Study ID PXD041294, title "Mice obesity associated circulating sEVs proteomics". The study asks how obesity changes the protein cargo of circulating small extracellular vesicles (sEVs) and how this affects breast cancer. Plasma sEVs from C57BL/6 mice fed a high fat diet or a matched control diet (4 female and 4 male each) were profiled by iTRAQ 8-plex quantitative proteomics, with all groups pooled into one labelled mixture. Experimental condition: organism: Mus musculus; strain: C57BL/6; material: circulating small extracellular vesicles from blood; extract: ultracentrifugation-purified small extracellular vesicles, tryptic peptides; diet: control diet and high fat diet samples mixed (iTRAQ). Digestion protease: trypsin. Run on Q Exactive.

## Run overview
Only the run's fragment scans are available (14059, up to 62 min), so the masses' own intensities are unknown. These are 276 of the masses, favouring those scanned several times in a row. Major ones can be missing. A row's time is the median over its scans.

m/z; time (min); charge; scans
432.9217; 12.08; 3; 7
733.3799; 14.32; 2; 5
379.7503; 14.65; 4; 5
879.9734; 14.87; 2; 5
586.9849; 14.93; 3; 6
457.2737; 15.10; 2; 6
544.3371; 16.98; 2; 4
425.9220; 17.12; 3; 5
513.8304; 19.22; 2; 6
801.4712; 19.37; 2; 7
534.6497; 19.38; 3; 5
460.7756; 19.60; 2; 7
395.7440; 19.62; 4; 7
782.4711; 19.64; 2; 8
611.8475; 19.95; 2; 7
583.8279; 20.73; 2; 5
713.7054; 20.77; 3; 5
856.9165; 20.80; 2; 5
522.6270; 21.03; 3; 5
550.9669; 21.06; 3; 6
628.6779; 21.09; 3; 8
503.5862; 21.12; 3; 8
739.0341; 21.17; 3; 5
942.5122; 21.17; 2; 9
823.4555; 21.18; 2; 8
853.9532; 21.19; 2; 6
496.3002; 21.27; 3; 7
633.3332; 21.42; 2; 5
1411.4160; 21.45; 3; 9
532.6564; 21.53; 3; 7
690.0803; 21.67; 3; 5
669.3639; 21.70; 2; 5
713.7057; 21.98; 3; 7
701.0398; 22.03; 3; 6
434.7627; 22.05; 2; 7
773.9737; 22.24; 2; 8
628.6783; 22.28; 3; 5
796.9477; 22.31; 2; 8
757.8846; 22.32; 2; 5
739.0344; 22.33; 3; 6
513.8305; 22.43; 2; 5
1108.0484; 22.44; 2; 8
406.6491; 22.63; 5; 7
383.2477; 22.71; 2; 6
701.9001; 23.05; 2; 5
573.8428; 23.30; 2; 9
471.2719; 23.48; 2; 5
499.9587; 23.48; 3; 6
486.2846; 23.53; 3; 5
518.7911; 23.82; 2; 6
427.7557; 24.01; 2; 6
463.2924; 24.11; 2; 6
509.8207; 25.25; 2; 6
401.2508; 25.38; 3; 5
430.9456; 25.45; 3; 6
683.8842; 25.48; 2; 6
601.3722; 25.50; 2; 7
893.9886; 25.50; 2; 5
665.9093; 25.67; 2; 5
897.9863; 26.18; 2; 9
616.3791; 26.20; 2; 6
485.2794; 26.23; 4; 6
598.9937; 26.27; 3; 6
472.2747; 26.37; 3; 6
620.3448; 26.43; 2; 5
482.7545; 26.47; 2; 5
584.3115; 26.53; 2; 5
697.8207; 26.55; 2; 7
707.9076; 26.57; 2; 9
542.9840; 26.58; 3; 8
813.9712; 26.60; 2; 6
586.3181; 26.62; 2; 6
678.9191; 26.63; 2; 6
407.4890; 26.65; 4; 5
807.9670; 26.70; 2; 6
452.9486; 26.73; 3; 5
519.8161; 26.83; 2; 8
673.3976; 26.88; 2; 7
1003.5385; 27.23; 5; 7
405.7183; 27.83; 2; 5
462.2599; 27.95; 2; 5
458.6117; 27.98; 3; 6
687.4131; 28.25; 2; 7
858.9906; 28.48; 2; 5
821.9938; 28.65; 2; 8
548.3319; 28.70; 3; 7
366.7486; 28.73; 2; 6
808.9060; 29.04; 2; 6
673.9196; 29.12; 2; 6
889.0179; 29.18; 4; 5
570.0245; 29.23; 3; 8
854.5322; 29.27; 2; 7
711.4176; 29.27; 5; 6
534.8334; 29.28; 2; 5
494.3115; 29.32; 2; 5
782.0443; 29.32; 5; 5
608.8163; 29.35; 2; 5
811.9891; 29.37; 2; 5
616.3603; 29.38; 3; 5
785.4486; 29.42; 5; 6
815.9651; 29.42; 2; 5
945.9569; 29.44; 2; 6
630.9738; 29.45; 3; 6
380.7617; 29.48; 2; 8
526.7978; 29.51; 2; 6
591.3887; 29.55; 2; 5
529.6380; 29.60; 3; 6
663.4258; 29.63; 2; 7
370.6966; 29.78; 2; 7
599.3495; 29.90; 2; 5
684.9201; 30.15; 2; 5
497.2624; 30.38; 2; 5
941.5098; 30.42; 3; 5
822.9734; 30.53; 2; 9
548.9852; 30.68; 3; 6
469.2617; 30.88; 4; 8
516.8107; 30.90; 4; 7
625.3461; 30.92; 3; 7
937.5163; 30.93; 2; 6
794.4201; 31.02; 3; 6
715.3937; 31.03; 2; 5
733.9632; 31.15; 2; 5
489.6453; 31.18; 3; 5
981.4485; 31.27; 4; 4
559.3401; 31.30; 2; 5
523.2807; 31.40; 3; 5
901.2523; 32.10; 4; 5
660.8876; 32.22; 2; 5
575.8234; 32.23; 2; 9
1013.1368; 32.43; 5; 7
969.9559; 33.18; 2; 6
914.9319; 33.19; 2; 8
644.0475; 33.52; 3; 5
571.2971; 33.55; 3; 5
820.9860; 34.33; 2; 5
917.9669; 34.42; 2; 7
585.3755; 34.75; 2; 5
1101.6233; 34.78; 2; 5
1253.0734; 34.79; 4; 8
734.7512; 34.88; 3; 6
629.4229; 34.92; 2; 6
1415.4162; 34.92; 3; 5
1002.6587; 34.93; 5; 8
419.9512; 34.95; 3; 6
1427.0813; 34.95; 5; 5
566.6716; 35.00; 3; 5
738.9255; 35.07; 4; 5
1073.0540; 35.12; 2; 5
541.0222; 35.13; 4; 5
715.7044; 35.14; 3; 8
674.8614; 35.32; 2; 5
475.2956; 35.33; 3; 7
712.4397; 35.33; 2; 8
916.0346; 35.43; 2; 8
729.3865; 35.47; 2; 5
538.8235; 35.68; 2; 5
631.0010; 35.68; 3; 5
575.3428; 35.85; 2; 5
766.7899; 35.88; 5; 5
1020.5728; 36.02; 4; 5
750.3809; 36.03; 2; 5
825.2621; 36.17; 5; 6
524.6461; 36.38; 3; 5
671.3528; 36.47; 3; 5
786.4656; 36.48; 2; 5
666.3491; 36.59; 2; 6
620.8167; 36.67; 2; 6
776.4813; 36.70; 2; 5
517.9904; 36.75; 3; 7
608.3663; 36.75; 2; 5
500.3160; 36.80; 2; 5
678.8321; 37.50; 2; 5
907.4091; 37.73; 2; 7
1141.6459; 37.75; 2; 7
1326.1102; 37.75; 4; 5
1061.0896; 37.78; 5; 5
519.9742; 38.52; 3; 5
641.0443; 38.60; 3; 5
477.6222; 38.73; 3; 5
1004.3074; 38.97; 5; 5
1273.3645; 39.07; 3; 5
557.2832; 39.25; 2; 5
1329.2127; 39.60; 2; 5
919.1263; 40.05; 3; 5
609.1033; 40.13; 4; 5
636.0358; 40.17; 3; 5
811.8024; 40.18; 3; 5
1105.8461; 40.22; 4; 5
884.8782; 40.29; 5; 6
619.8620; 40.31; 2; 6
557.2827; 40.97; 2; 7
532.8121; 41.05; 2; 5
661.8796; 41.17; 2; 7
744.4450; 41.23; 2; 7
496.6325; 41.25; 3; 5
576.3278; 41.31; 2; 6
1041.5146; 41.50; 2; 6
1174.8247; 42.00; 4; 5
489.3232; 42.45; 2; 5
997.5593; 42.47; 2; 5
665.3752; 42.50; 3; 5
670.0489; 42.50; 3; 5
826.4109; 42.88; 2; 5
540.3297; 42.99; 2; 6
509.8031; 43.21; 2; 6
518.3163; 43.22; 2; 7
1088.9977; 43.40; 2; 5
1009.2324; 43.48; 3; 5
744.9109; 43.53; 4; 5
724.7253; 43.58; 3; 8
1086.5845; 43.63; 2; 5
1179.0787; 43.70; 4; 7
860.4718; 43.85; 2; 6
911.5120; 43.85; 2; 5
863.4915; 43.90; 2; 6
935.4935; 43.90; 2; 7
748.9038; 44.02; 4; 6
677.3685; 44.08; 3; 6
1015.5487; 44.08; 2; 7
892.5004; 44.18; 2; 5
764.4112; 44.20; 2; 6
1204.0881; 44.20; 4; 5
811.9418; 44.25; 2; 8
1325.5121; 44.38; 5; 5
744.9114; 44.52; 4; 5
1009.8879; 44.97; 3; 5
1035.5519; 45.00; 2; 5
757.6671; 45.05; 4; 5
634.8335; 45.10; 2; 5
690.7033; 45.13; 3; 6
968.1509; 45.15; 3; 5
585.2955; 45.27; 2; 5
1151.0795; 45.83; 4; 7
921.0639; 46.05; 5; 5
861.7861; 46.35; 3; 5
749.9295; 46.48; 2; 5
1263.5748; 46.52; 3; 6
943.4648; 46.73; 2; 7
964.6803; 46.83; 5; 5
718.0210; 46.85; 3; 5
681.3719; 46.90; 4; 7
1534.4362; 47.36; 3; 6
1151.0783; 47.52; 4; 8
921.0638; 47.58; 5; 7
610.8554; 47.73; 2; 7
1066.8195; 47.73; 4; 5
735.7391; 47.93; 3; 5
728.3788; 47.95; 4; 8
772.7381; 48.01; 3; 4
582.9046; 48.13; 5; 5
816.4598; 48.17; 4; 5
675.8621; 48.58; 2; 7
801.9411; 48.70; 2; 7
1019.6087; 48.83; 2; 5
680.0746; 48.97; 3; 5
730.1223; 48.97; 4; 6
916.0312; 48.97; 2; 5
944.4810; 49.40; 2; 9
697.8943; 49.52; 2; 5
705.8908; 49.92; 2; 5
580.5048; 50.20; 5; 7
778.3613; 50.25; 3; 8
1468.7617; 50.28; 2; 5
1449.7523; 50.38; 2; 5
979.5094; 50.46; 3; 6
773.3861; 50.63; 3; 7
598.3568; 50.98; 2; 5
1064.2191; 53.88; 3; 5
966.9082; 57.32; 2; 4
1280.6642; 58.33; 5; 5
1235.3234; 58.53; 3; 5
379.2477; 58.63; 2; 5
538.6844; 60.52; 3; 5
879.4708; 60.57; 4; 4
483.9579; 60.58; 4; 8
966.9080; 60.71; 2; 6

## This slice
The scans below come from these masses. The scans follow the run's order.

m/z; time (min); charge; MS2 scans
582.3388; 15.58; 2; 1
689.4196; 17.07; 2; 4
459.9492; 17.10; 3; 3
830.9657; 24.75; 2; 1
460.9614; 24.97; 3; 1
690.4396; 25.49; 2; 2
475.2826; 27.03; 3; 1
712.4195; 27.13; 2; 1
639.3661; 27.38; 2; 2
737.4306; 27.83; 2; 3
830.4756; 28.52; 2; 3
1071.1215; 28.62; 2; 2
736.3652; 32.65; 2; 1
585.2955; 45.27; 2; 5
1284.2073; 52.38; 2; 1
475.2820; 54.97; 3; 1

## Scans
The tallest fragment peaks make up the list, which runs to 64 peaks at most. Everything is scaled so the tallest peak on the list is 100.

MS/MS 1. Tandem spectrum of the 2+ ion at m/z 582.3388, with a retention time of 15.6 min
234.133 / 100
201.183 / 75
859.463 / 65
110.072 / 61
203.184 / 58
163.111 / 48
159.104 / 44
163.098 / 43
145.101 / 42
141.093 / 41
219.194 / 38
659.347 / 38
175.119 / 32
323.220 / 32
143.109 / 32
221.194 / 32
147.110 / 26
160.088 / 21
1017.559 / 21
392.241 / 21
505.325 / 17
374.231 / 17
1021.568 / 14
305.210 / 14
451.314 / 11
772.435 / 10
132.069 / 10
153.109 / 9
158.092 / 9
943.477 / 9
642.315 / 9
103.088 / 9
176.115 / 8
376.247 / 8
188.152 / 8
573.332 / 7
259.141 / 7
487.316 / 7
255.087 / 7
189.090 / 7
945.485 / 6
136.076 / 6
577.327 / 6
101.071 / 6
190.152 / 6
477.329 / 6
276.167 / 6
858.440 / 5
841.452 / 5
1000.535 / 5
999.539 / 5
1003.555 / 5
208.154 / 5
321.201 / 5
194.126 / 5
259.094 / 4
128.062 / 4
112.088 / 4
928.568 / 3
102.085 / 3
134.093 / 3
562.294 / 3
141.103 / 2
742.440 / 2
Likeliest peptide: (+304.21)-SLPASQTR
Reliability: 0.85
Alternative assignments: something else 0.15
Matched peaks: 659.347 -> y6; 175.119 -> y1; 392.241 -> b1; 505.325 -> b2; 305.210 -> intact tag; 772.435 -> y7; 158.092 -> y1-NH3; 642.315 -> y6-NH3; 573.332 -> p-H2O++; 259.141 -> y2-NH3; 487.316 -> b2-H2O; 101.071 -> imm(Q); 477.329 -> a2; 276.167 -> y2; 112.088 -> imm(R-NH3); 562.294 -> y5; 742.440 -> b5-H2O

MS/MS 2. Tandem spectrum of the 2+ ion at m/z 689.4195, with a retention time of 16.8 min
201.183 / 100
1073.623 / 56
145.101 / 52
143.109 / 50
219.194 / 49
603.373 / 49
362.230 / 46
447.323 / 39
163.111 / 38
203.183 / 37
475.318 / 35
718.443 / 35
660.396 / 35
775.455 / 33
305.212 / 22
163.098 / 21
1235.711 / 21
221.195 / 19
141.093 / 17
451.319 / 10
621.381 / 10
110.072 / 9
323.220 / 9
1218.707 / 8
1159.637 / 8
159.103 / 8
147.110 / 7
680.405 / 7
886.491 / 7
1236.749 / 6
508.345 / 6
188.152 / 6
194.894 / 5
Likeliest peptide: (+304.21)-GLQGPP(+15.99)GK(+304.21)
Reliability: 0.75
Alternative assignments: something else 0.25
Matched peaks: 603.373 -> b3; 362.230 -> b1; 447.323 -> a2; 475.318 -> b2; 718.443 -> y4; 660.396 -> b4; 775.455 -> y5; 305.212 -> intact tag; 451.319 -> y1; 621.381 -> y3; 680.405 -> p-H2O++; 886.491 -> y6-NH3; 508.345 -> y2

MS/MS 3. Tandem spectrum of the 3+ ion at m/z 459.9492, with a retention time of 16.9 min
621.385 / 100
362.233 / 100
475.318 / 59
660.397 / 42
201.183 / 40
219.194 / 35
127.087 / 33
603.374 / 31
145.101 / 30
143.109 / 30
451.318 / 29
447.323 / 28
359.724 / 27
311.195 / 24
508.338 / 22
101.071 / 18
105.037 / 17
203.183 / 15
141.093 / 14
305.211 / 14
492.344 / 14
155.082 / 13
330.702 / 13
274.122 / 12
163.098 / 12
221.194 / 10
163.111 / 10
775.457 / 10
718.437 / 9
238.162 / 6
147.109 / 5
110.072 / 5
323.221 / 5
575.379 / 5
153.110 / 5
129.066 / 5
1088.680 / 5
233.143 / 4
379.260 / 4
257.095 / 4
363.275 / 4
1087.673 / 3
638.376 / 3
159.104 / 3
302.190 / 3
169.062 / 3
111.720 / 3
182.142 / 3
Likeliest peptide: (+304.21)-GLQGPP(+15.99)GK(+304.21)
Reliability: 0.90
Alternative assignments: -
Matched peaks: 621.385 -> y3; 362.233 -> b1; 475.318 -> b2; 660.397 -> b4; 127.087 -> internal GP-CO; 603.374 -> b3; 451.318 -> y1; 447.323 -> a2; 359.724 -> y4++; 311.195 -> y3++; 508.338 -> y2; 101.071 -> imm(Q); 305.211 -> intact tag; 155.082 -> internal GP; 775.457 -> y5; 718.437 -> y4; 575.379 -> a3

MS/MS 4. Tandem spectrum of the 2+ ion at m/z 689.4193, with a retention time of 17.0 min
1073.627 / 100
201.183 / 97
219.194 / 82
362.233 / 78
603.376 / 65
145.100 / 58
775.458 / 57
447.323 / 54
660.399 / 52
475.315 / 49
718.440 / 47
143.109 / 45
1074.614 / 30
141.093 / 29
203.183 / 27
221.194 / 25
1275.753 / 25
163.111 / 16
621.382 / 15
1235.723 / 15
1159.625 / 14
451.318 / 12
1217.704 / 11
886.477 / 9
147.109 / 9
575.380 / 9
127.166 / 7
The same neutral mass as scan 3, at another charge and at about the same time. The peaks in common include that scan's b1, b2, b3, b4, y1, y3, y4 and y5.
Likeliest peptide: (+304.21)-GLQGPP(+15.99)GK(+304.21)
Reliability: 0.75
Alternative assignments: something else 0.25
Matched peaks: 362.233 -> b1; 603.376 -> b3; 775.458 -> y5; 447.323 -> a2; 660.399 -> b4; 475.315 -> b2; 718.440 -> y4; 621.382 -> y3; 451.318 -> y1; 575.380 -> a3

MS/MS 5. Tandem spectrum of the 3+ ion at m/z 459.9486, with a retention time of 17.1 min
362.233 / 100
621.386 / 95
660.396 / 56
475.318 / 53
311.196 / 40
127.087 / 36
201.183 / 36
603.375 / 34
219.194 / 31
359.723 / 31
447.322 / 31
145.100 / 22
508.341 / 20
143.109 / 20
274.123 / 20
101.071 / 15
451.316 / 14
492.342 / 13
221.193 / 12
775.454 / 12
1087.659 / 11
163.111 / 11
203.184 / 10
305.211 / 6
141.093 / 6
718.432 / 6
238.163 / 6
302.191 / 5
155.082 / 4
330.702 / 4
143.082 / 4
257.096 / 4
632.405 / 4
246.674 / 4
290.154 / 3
Same precursor as scan 3 and at about the same time. Recurring here: scan 3's b4, y1, y2, y3, y3++, y4, y4++ and y5.
Likeliest peptide: (+304.21)-GLQGPP(+15.99)GK(+304.21)
Reliability: 0.90
Alternative assignments: -
Matched peaks: 362.233 -> b1; 621.386 -> y3; 660.396 -> b4; 475.318 -> b2; 311.196 -> y3++; 127.087 -> internal GP-CO; 603.375 -> b3; 359.723 -> y4++; 447.322 -> a2; 508.341 -> y2; 101.071 -> imm(Q); 451.316 -> y1; 775.454 -> y5; 305.211 -> intact tag; 718.432 -> y4; 155.082 -> internal GP; 632.405 -> a4

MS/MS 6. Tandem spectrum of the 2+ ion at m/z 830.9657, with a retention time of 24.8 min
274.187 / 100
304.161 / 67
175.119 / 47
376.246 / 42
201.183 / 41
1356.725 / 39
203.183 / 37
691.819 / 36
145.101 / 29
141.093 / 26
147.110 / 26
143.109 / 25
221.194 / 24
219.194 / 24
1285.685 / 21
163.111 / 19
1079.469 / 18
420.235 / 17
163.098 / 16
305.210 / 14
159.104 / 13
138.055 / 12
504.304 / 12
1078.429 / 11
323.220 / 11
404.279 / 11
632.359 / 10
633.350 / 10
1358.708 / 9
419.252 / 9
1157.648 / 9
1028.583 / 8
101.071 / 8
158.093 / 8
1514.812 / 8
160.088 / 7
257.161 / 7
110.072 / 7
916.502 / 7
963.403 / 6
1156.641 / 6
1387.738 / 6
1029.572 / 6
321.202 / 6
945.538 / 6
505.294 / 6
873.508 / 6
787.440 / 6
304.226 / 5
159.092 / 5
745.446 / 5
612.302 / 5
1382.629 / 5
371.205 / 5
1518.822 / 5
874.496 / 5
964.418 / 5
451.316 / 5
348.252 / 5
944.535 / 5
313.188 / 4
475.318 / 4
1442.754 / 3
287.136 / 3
Likeliest peptide: (+304.21)-AQ(+0.98)QIQALQSNVR
Reliability: 0.75
Alternative assignments: (+304.21)-AQQIQ(+0.98)ALQSNVR 0.10; (+304.21)-AQQIQALQSN(+0.98)VR 0.10
Matched peaks for the first candidate: 274.187 -> y2; 175.119 -> y1; 376.246 -> b1; 1285.685 -> y11; 305.210 -> intact tag; 633.350 -> b3; 1157.648 -> y10 isotope; 1028.583 -> y9; 101.071 -> imm(Q); 158.093 -> y1-NH3; 257.161 -> y2-NH3; 1156.641 -> y10; 1387.738 -> b10; 945.538 -> b6; 505.294 -> b2; 787.440 -> y7; 371.205 -> y3-NH3; 874.496 -> b5; 348.252 -> a1; 313.188 -> internal IQA

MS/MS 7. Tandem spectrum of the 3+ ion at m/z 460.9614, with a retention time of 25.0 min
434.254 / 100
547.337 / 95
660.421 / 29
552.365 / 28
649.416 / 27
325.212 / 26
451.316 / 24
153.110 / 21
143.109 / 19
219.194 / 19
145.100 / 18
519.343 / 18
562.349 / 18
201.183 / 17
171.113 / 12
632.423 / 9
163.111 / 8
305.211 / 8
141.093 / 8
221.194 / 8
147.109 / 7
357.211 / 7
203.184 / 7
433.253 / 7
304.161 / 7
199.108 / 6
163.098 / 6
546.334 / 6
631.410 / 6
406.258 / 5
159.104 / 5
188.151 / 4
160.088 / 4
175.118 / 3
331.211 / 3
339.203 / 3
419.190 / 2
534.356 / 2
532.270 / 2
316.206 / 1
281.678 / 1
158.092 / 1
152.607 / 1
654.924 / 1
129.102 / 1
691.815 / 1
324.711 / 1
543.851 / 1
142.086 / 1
Likeliest peptide: (+304.21)-ELLAPTK(+304.21) selected as M+1
Reliability: 0.55
Alternative assignments: (+304.21)-ELLATPK(+304.21) selected as M+1 0.20; something else 0.25
Matched peaks for the first candidate: 434.254 -> b1; 547.337 -> b2; 660.421 -> b3; 552.365 -> y2; 649.416 -> y3; 325.212 -> y3++; 451.316 -> y1; 519.343 -> a2; 171.113 -> internal PT-CO; 632.423 -> a3; 305.211 -> intact tag; 199.108 -> internal PT; 631.410 -> y3-H2O; 406.258 -> a1; 534.356 -> y2-H2O; 316.206 -> y3-H2O++

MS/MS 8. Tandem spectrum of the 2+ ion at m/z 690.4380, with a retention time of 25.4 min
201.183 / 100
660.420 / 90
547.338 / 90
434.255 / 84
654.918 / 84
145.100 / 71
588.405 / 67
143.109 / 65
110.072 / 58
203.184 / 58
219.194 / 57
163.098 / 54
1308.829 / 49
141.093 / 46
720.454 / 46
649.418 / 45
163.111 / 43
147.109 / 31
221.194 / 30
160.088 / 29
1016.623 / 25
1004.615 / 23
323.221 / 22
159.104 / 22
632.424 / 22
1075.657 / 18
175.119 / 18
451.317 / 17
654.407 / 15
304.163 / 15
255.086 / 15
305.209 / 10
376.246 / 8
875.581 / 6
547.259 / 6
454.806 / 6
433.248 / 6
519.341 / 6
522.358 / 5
Likeliest peptide: (+304.21)-ELLATPK(+304.21)
Reliability: 0.95
Alternative assignments: -
Matched peaks: 660.420 -> b3; 547.338 -> b2; 434.255 -> b1; 720.454 -> y4; 649.418 -> y3; 632.424 -> a3; 451.317 -> y1; 519.341 -> a2

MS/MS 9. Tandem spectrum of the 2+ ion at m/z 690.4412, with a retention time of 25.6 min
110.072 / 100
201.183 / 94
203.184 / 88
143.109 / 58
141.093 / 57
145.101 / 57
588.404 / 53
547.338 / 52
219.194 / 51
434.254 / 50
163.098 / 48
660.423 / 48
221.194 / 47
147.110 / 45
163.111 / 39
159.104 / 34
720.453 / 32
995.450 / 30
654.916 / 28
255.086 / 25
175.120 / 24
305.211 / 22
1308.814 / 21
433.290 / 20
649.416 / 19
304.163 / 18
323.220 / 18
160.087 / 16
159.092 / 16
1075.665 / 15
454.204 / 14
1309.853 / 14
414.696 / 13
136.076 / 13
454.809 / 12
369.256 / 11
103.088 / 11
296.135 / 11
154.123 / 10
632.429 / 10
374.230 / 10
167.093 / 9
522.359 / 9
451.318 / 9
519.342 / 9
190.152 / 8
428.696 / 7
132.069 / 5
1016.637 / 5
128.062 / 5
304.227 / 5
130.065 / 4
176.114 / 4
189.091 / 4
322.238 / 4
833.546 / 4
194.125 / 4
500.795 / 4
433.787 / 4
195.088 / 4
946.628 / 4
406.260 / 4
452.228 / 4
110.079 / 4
The same precursor as scan 8 and at about the same time. Recurring here: that scan's b1, b2, b3, y1, y3 and y4.
Likeliest peptide: (+304.21)-ELLATPK(+304.21)
Reliability: 0.98
Alternative assignments: -
Matched peaks: 547.338 -> b2; 434.254 -> b1; 660.423 -> b3; 720.453 -> y4; 305.211 -> intact tag; 649.416 -> y3; 632.429 -> a3; 451.318 -> y1; 519.342 -> a2; 833.546 -> y5; 946.628 -> y6; 406.260 -> a1

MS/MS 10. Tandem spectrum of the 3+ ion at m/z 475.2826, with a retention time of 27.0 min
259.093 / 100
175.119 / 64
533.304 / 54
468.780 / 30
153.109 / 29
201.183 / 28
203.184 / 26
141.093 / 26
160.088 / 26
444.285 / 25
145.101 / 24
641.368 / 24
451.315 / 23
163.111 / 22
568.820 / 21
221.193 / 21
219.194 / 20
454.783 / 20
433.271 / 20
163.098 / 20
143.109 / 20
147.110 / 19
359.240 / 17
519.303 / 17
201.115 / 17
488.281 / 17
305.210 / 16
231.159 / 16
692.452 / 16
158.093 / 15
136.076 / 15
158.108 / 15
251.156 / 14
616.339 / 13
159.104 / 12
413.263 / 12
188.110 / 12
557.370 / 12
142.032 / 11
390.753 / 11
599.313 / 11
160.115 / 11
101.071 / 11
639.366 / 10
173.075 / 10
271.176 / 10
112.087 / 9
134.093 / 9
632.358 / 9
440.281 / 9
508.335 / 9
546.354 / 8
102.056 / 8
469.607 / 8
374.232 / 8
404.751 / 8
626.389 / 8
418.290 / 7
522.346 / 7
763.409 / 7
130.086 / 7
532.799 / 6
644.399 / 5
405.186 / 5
Likeliest peptide: (+304.21)-RLSFQEALR
Reliability: 0.99
Alternative assignments: -
Matched peaks: 175.119 -> y1; 533.304 -> b6++; 468.780 -> b5++; 568.820 -> b7++; 359.240 -> y3; 488.281 -> y4; 305.210 -> intact tag; 231.159 -> b1++; 158.093 -> y1-NH3; 616.339 -> y5; 557.370 -> b2-NH3; 599.313 -> y5-NH3; 101.071 -> imm(Q); 271.176 -> y2-NH3; 112.087 -> imm(R-NH3); 102.056 -> imm(E); 469.607 -> p-NH3+++; 404.751 -> b4++; 763.409 -> y6; 644.399 -> b3-NH3

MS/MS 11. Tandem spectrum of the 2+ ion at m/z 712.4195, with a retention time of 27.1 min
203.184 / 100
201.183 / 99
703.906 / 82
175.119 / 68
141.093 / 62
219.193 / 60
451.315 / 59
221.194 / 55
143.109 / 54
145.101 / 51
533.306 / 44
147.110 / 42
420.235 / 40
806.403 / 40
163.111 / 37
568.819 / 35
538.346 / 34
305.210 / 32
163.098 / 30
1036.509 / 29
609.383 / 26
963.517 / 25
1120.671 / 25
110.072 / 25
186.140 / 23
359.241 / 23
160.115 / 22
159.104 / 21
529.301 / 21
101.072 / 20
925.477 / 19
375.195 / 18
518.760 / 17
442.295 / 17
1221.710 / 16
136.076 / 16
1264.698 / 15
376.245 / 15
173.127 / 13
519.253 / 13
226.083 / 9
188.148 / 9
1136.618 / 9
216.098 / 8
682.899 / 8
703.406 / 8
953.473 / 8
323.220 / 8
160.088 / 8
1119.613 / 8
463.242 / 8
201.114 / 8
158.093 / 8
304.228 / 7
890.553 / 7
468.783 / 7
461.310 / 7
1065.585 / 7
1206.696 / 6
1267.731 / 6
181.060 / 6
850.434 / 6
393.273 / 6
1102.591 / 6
The same neutral mass as scan 10, at another charge and at about the same time. Shared peaks include scan 10's b5++, b6++, b7++, y1 and y3.
Likeliest peptide: (+304.21)-RLSFQEALR
Reliability: 0.95
Alternative assignments: -
Matched peaks: 703.906 -> p-NH3++; 175.119 -> y1; 533.306 -> b6++; 568.819 -> b7++; 305.210 -> intact tag; 963.517 -> y8; 359.241 -> y3; 101.072 -> imm(Q); 1136.618 -> b7; 703.406 -> p-H2O++; 1119.613 -> b7-NH3; 158.093 -> y1-NH3; 468.783 -> b5++; 461.310 -> b1; 1065.585 -> b6; 850.434 -> y7

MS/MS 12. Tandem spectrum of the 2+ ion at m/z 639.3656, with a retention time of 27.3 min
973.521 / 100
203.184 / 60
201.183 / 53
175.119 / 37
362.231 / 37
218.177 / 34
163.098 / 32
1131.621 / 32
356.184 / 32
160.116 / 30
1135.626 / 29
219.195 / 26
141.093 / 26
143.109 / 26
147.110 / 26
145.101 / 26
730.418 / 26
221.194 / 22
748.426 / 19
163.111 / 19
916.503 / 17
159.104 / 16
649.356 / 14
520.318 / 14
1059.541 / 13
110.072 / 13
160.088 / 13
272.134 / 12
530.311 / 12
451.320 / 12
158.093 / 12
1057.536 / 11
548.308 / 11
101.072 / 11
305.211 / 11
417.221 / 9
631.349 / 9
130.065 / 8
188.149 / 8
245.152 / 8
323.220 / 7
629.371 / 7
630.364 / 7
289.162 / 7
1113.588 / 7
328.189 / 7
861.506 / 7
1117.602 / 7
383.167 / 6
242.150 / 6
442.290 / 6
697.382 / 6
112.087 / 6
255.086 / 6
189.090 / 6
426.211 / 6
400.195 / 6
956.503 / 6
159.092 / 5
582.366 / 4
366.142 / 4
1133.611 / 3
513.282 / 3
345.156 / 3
Likeliest peptide: (+304.21)-GWTVIQNR
Reliability: 0.99
Alternative assignments: -
Matched peaks: 175.119 -> y1; 362.231 -> b1; 730.418 -> y6; 748.426 -> b4; 916.503 -> y7; 649.356 -> b3; 520.318 -> a2; 272.134 -> y2-NH3; 530.311 -> y4; 158.093 -> y1-NH3; 548.308 -> b2; 101.072 -> imm(Q); 305.211 -> intact tag; 417.221 -> y3; 631.349 -> b3-H2O; 629.371 -> y5; 630.364 -> p-H2O++; 289.162 -> y2; 861.506 -> b5; 112.087 -> imm(R-NH3); 400.195 -> y3-NH3; 159.092 -> imm(W); 513.282 -> y4-NH3

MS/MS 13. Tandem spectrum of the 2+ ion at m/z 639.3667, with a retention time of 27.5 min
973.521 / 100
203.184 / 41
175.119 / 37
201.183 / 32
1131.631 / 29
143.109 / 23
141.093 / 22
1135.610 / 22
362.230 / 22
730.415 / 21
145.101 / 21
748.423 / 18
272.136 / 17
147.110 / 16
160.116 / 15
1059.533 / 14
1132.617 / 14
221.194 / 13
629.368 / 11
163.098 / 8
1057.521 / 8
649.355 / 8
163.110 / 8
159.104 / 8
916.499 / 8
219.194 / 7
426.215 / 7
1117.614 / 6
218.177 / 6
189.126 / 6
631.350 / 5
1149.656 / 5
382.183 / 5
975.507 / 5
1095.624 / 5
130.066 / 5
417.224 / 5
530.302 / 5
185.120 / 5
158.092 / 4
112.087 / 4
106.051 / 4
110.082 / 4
Same precursor as scan 12 and at about the same time. Recurring here: that scan's b3, b4, y1, y3, y4, y5, y6 and y7.
Likeliest peptide: (+304.21)-GWTVIQNR
Reliability: 0.99
Alternative assignments: -
Matched peaks: 175.119 -> y1; 362.230 -> b1; 730.415 -> y6; 748.423 -> b4; 272.136 -> y2-NH3; 629.368 -> y5; 649.355 -> b3; 916.499 -> y7; 631.350 -> b3-H2O; 417.224 -> y3; 530.302 -> y4; 158.092 -> y1-NH3; 112.087 -> imm(R-NH3)

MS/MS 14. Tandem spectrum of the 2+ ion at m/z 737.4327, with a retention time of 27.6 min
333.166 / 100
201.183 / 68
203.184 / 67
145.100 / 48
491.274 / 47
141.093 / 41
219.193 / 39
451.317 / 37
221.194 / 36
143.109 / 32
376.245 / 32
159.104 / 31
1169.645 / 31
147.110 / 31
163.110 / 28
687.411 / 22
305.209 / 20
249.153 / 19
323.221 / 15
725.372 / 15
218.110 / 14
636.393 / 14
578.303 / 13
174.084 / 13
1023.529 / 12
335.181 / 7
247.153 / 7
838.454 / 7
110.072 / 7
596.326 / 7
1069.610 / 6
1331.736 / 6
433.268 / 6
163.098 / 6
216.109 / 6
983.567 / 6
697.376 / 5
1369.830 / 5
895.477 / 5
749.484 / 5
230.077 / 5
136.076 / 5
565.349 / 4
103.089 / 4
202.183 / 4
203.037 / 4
Likeliest peptide: (+304.21)-AN(+0.98)SFLGQK(+304.21)
Reliability: 0.99
Alternative assignments: -
Matched peaks: 491.274 -> b2; 451.317 -> y1; 376.245 -> b1; 305.209 -> intact tag; 725.372 -> b4; 636.393 -> y3; 578.303 -> b3; 1023.529 -> b7; 838.454 -> b5; 983.567 -> y6; 697.376 -> a4; 895.477 -> b6; 749.484 -> y4

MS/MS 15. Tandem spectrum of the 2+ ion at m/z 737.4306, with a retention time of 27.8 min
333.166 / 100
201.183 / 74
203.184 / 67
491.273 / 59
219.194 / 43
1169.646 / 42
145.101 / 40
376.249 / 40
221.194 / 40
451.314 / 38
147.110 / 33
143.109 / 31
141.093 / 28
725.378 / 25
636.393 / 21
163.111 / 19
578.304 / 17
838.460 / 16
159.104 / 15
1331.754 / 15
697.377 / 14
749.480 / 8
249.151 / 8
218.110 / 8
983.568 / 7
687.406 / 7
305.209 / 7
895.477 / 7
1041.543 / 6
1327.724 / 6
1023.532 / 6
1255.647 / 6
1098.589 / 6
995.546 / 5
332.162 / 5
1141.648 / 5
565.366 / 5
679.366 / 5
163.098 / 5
Same precursor as scan 14 and at about the same time. The peaks in common include that scan's b4, b5, b6, b7, y1, y3, y4 and y6.
Likeliest peptide: (+304.21)-AN(+0.98)SFLGQK(+304.21)
Reliability: 0.99
Alternative assignments: -
Matched peaks: 491.273 -> b2; 376.249 -> b1; 451.314 -> y1; 725.378 -> b4; 636.393 -> y3; 578.304 -> b3; 838.460 -> b5; 697.377 -> a4; 749.480 -> y4; 983.568 -> y6; 305.209 -> intact tag; 895.477 -> b6; 1023.532 -> b7; 1098.589 -> y7; 995.546 -> a7

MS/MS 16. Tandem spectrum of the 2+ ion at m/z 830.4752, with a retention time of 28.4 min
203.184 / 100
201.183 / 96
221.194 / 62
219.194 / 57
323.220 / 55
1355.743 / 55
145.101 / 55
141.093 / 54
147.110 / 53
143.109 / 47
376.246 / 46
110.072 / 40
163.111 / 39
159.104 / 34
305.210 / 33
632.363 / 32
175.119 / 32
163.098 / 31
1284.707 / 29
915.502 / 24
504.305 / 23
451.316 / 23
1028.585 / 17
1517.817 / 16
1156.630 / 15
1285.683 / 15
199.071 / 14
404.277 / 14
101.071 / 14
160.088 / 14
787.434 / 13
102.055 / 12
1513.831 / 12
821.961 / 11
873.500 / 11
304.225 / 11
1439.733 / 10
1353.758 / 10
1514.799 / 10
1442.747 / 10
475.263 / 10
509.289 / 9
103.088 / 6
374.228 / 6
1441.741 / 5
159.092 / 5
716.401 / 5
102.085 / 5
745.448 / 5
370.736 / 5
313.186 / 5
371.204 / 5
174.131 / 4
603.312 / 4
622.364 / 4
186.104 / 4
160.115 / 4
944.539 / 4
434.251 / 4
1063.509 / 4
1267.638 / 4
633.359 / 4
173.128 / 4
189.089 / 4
Likeliest peptide: (+304.21)-AQQIQALQSNVR
Reliability: 0.99
Alternative assignments: -
Matched peaks: 376.246 -> b1; 305.210 -> intact tag; 632.363 -> b3; 175.119 -> y1; 1284.707 -> y11; 915.502 -> y8; 504.305 -> b2; 1028.585 -> y9; 1156.630 -> y10; 101.071 -> imm(Q); 787.434 -> y7; 821.961 -> p-NH3++; 873.500 -> b5; 475.263 -> y4; 716.401 -> y6; 745.448 -> b4; 313.186 -> internal IQA; 371.204 -> y3-NH3; 603.312 -> y5; 944.539 -> b6

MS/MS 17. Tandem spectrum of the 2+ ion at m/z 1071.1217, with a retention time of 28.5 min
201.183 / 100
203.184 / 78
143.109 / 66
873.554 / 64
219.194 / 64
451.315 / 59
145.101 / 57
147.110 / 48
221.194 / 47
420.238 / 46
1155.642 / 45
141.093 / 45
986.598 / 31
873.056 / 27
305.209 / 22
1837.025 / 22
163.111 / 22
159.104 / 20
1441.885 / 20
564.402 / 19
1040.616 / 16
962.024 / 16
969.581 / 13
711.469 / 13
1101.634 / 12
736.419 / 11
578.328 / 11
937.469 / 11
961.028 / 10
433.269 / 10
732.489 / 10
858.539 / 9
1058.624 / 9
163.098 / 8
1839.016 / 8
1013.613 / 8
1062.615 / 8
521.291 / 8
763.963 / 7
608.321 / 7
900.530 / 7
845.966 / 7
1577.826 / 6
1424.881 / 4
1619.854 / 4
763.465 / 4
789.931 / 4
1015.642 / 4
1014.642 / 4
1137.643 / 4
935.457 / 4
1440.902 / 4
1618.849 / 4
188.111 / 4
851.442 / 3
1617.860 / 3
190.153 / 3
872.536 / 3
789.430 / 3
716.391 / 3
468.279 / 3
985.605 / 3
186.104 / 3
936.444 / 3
Likeliest peptide: (+304.21)-DTSK(+304.21)N(+0.98)QFFLK(+304.21)
Reliability: 0.99
Alternative assignments: -
Matched peaks: 451.315 -> y1; 420.238 -> b1; 1155.642 -> b5; 986.598 -> y5; 564.402 -> y2; 1040.616 -> b4; 969.581 -> y5-NH3; 711.469 -> y3; 1101.634 -> y6; 578.328 -> b5++; 858.539 -> y4; 1062.615 -> p-NH3++; 521.291 -> b2; 608.321 -> b3; 845.966 -> b9++; 1577.826 -> b8; 789.931 -> b8++ isotope; 1137.643 -> b5-H2O; 789.430 -> b8++

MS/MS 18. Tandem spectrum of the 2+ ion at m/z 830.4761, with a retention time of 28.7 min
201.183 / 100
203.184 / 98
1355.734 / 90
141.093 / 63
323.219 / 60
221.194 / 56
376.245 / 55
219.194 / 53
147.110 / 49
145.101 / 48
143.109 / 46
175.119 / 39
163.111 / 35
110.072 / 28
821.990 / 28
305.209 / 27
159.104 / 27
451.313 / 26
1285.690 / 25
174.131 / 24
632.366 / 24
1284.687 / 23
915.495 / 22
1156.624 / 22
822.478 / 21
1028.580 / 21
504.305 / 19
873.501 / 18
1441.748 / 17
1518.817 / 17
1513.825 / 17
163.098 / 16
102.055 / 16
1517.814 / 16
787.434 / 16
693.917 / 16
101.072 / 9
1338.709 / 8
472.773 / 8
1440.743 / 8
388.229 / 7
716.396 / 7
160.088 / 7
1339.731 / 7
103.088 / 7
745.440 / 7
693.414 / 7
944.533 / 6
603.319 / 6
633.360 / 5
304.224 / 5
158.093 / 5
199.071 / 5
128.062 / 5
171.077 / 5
Same precursor as scan 16 and at about the same time. The peaks in common include scan 16's y1, y5, y6, y7, y8, y9, y10 and y11.
Likeliest peptide: (+304.21)-AQQIQALQSNVR
Reliability: 0.99
Alternative assignments: -
Matched peaks: 376.245 -> b1; 175.119 -> y1; 305.209 -> intact tag; 1285.690 -> y11 isotope; 632.366 -> b3; 1284.687 -> y11; 915.495 -> y8; 1156.624 -> y10; 1028.580 -> y9; 504.305 -> b2; 873.501 -> b5; 787.434 -> y7; 388.229 -> y3; 716.396 -> y6; 745.440 -> b4; 944.533 -> b6; 603.319 -> y5; 158.093 -> y1-NH3

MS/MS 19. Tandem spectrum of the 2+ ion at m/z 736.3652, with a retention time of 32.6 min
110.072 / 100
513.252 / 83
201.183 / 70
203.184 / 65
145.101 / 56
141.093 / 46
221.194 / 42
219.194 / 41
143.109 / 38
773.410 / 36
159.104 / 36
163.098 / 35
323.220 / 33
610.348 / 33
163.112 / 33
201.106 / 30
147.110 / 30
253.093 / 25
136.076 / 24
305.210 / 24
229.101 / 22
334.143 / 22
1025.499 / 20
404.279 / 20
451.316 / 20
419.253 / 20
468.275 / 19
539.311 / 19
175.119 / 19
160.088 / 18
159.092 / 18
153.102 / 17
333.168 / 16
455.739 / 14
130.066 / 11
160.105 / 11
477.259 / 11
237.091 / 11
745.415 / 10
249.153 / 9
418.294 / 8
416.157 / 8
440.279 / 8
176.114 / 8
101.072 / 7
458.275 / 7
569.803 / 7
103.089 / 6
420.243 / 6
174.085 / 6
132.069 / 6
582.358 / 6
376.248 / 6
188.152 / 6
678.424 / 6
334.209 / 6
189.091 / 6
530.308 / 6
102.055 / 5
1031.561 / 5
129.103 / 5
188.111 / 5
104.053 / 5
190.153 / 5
Likeliest peptide: (+304.21)-YAAYHDLPMS
Reliability: 0.99
Alternative assignments: -
Matched peaks: 110.072 -> imm(H); 513.252 -> b6++; 773.410 -> b4; 610.348 -> b3; 136.076 -> imm(Y); 305.210 -> intact tag; 334.143 -> y3; 1025.499 -> b6; 468.275 -> b1; 539.311 -> b2; 455.739 -> b5++; 237.091 -> y2; 745.415 -> a4; 416.157 -> internal YHD; 440.279 -> a1; 582.358 -> a3; 104.053 -> imm(M)

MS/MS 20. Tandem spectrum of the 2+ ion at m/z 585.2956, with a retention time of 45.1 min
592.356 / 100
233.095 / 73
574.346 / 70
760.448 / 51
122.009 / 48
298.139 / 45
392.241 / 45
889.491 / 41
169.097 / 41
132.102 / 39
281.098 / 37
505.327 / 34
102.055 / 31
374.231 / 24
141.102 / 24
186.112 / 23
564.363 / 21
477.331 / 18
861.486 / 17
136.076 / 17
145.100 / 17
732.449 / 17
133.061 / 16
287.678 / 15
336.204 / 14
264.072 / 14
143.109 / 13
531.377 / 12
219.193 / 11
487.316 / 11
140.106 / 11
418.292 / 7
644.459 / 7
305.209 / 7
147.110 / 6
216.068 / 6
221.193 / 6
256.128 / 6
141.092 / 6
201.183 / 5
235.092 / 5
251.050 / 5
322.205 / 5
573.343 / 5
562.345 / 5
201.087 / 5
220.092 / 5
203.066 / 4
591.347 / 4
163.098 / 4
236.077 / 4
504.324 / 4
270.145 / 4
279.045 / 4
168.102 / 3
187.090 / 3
Likeliest peptide: [+304.2054]-SLSPAEC[+45.9877]L
Reliability: 0.90
Alternative assignments: -
Matched peaks: 592.356 -> b3; 574.346 -> b3-H2O; 760.448 -> b5; 298.139 -> internal PAE; 392.241 -> b1; 889.491 -> b6; 169.097 -> internal PA; 132.102 -> y1; 281.098 -> y2; 505.327 -> b2; 102.055 -> imm(E); 141.102 -> internal PA-CO; 564.363 -> a3; 477.331 -> a2; 732.449 -> a5; 487.316 -> b2-H2O; 305.209 -> intact tag; 256.128 -> internal SPA; 251.050 -> internal EC[+45.9877]-CO; 201.087 -> internal AE; 279.045 -> internal EC[+45.9877]

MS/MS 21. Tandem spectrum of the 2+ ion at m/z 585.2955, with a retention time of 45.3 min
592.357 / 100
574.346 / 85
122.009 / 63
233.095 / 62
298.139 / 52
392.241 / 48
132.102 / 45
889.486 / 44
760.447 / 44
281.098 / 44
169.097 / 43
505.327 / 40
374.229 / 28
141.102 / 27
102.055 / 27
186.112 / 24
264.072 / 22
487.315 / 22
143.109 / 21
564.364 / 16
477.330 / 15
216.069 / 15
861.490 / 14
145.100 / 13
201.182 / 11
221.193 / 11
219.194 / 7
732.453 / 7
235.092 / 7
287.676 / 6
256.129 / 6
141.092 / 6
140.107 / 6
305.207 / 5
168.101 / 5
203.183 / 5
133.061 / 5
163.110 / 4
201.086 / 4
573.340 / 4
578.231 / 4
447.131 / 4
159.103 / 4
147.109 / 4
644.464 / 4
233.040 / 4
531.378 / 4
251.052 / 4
The same precursor as scan 20 and at about the same time. Shared peaks include scan 20's b1, b2, b3, b5, b6, y1 and y2.
Likeliest peptide: [+304.2054]-SLSPAEC[+45.9877]L
Reliability: 0.90
Alternative assignments: -
Matched peaks: 592.357 -> b3; 574.346 -> b3-H2O; 298.139 -> internal PAE; 392.241 -> b1; 132.102 -> y1; 889.486 -> b6; 760.447 -> b5; 281.098 -> y2; 169.097 -> internal PA; 505.327 -> b2; 141.102 -> internal PA-CO; 102.055 -> imm(E); 487.315 -> b2-H2O; 564.364 -> a3; 477.330 -> a2; 861.490 -> a6; 732.453 -> a5; 256.129 -> internal SPA; 201.086 -> internal AE; 578.231 -> y5; 447.131 -> internal PAEC[+45.9877]

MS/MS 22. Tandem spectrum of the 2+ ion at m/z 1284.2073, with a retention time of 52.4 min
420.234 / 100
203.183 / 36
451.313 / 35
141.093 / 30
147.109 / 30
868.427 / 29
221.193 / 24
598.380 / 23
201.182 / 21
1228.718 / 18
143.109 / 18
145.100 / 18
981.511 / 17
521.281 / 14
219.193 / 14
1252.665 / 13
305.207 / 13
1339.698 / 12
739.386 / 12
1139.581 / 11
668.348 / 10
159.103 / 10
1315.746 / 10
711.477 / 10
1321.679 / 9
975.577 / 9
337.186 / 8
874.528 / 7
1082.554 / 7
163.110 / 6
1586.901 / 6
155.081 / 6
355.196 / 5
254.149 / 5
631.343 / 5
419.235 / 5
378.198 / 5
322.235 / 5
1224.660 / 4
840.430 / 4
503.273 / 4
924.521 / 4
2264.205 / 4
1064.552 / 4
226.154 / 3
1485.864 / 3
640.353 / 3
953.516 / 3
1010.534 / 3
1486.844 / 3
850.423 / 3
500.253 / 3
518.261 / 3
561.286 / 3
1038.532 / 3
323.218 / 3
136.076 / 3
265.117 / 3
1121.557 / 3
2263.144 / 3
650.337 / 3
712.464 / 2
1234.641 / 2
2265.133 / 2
Likeliest peptide: (+304.21)-N(+0.98)TFAEITGLSPGVTYLFK(+304.21)
Reliability: 0.99
Alternative assignments: -
Matched peaks: 420.234 -> b1; 451.313 -> y1; 868.427 -> b5; 598.380 -> y2; 1228.718 -> y8; 981.511 -> b6; 521.281 -> b2; 1252.665 -> b9; 1339.698 -> b10; 739.386 -> b4; 1139.581 -> b8; 668.348 -> b3; 1315.746 -> y9; 711.477 -> y3; 1321.679 -> b10-H2O; 975.577 -> y5; 874.528 -> y4; 1082.554 -> b7; 1586.901 -> y12; 155.081 -> internal PG; 355.196 -> internal GLSP; 254.149 -> internal PGV; 631.343 -> internal PGVTYL; 378.198 -> internal TYL; 1224.660 -> a9; 840.430 -> a5; 503.273 -> b2-H2O; 1064.552 -> b7-H2O; 1485.864 -> y11; 640.353 -> a3; 953.516 -> a6; 850.423 -> b5-H2O; 136.076 -> imm(Y); 265.117 -> internal TY; 1121.557 -> b8-H2O; 650.337 -> b3-H2O; 1234.641 -> b9-H2O

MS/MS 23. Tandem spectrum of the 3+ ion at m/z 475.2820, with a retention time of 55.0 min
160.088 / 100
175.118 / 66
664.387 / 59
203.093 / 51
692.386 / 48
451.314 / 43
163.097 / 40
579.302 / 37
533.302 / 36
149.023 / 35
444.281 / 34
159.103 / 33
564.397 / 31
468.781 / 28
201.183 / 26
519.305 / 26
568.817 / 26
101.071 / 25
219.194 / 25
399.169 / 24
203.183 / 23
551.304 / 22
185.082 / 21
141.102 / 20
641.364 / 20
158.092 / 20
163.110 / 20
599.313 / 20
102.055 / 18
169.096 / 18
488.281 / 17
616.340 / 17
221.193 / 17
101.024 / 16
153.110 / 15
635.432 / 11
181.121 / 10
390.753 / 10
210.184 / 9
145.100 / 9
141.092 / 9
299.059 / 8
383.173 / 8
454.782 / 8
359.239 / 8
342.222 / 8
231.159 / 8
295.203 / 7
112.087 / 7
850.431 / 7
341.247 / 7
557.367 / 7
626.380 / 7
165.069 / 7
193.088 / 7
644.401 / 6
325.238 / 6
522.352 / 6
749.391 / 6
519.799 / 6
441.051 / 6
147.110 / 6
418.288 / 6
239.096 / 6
Same neutral mass as scan 11, in a different charge state, but 28 min later. Shared peaks include scan 11's b5++, b6++, b7++, y1, y3 and y7.
Likeliest peptide: (+304.21)-RLSFQEALR
Reliability: 0.99
Alternative assignments: -
Matched peaks: 175.118 -> y1; 533.302 -> b6++; 468.781 -> b5++; 568.817 -> b7++; 101.071 -> imm(Q); 158.092 -> y1-NH3; 599.313 -> y5-NH3; 102.055 -> imm(E); 488.281 -> y4; 616.340 -> y5; 359.239 -> y3; 231.159 -> b1++; 112.087 -> imm(R-NH3); 850.431 -> y7; 557.367 -> b2-NH3; 644.401 -> b3-NH3

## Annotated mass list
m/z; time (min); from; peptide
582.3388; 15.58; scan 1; (+304.21)-SLPASQTR
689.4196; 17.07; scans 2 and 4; (+304.21)-GLQGPP(+15.99)GK(+304.21) (uncertain)
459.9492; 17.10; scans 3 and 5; (+304.21)-GLQGPP(+15.99)GK(+304.21)
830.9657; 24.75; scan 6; (+304.21)-AQ(+0.98)QIQALQSNVR (site uncertain)
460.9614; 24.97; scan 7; (+304.21)-ELLAPTK(+304.21) selected as M+1 (uncertain)
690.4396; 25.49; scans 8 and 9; (+304.21)-ELLATPK(+304.21)
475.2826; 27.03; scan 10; (+304.21)-RLSFQEALR
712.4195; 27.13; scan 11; (+304.21)-RLSFQEALR
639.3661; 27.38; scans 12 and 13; (+304.21)-GWTVIQNR
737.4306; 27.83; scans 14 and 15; (+304.21)-AN(+0.98)SFLGQK(+304.21)
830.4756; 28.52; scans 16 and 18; (+304.21)-AQQIQALQSNVR
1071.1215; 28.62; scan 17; (+304.21)-DTSK(+304.21)N(+0.98)QFFLK(+304.21)
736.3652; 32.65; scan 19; (+304.21)-YAAYHDLPMS
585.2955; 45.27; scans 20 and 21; [+304.2054]-SLSPAEC[+45.9877]L
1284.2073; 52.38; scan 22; (+304.21)-N(+0.98)TFAEITGLSPGVTYLFK(+304.21)
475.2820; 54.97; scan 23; (+304.21)-RLSFQEALR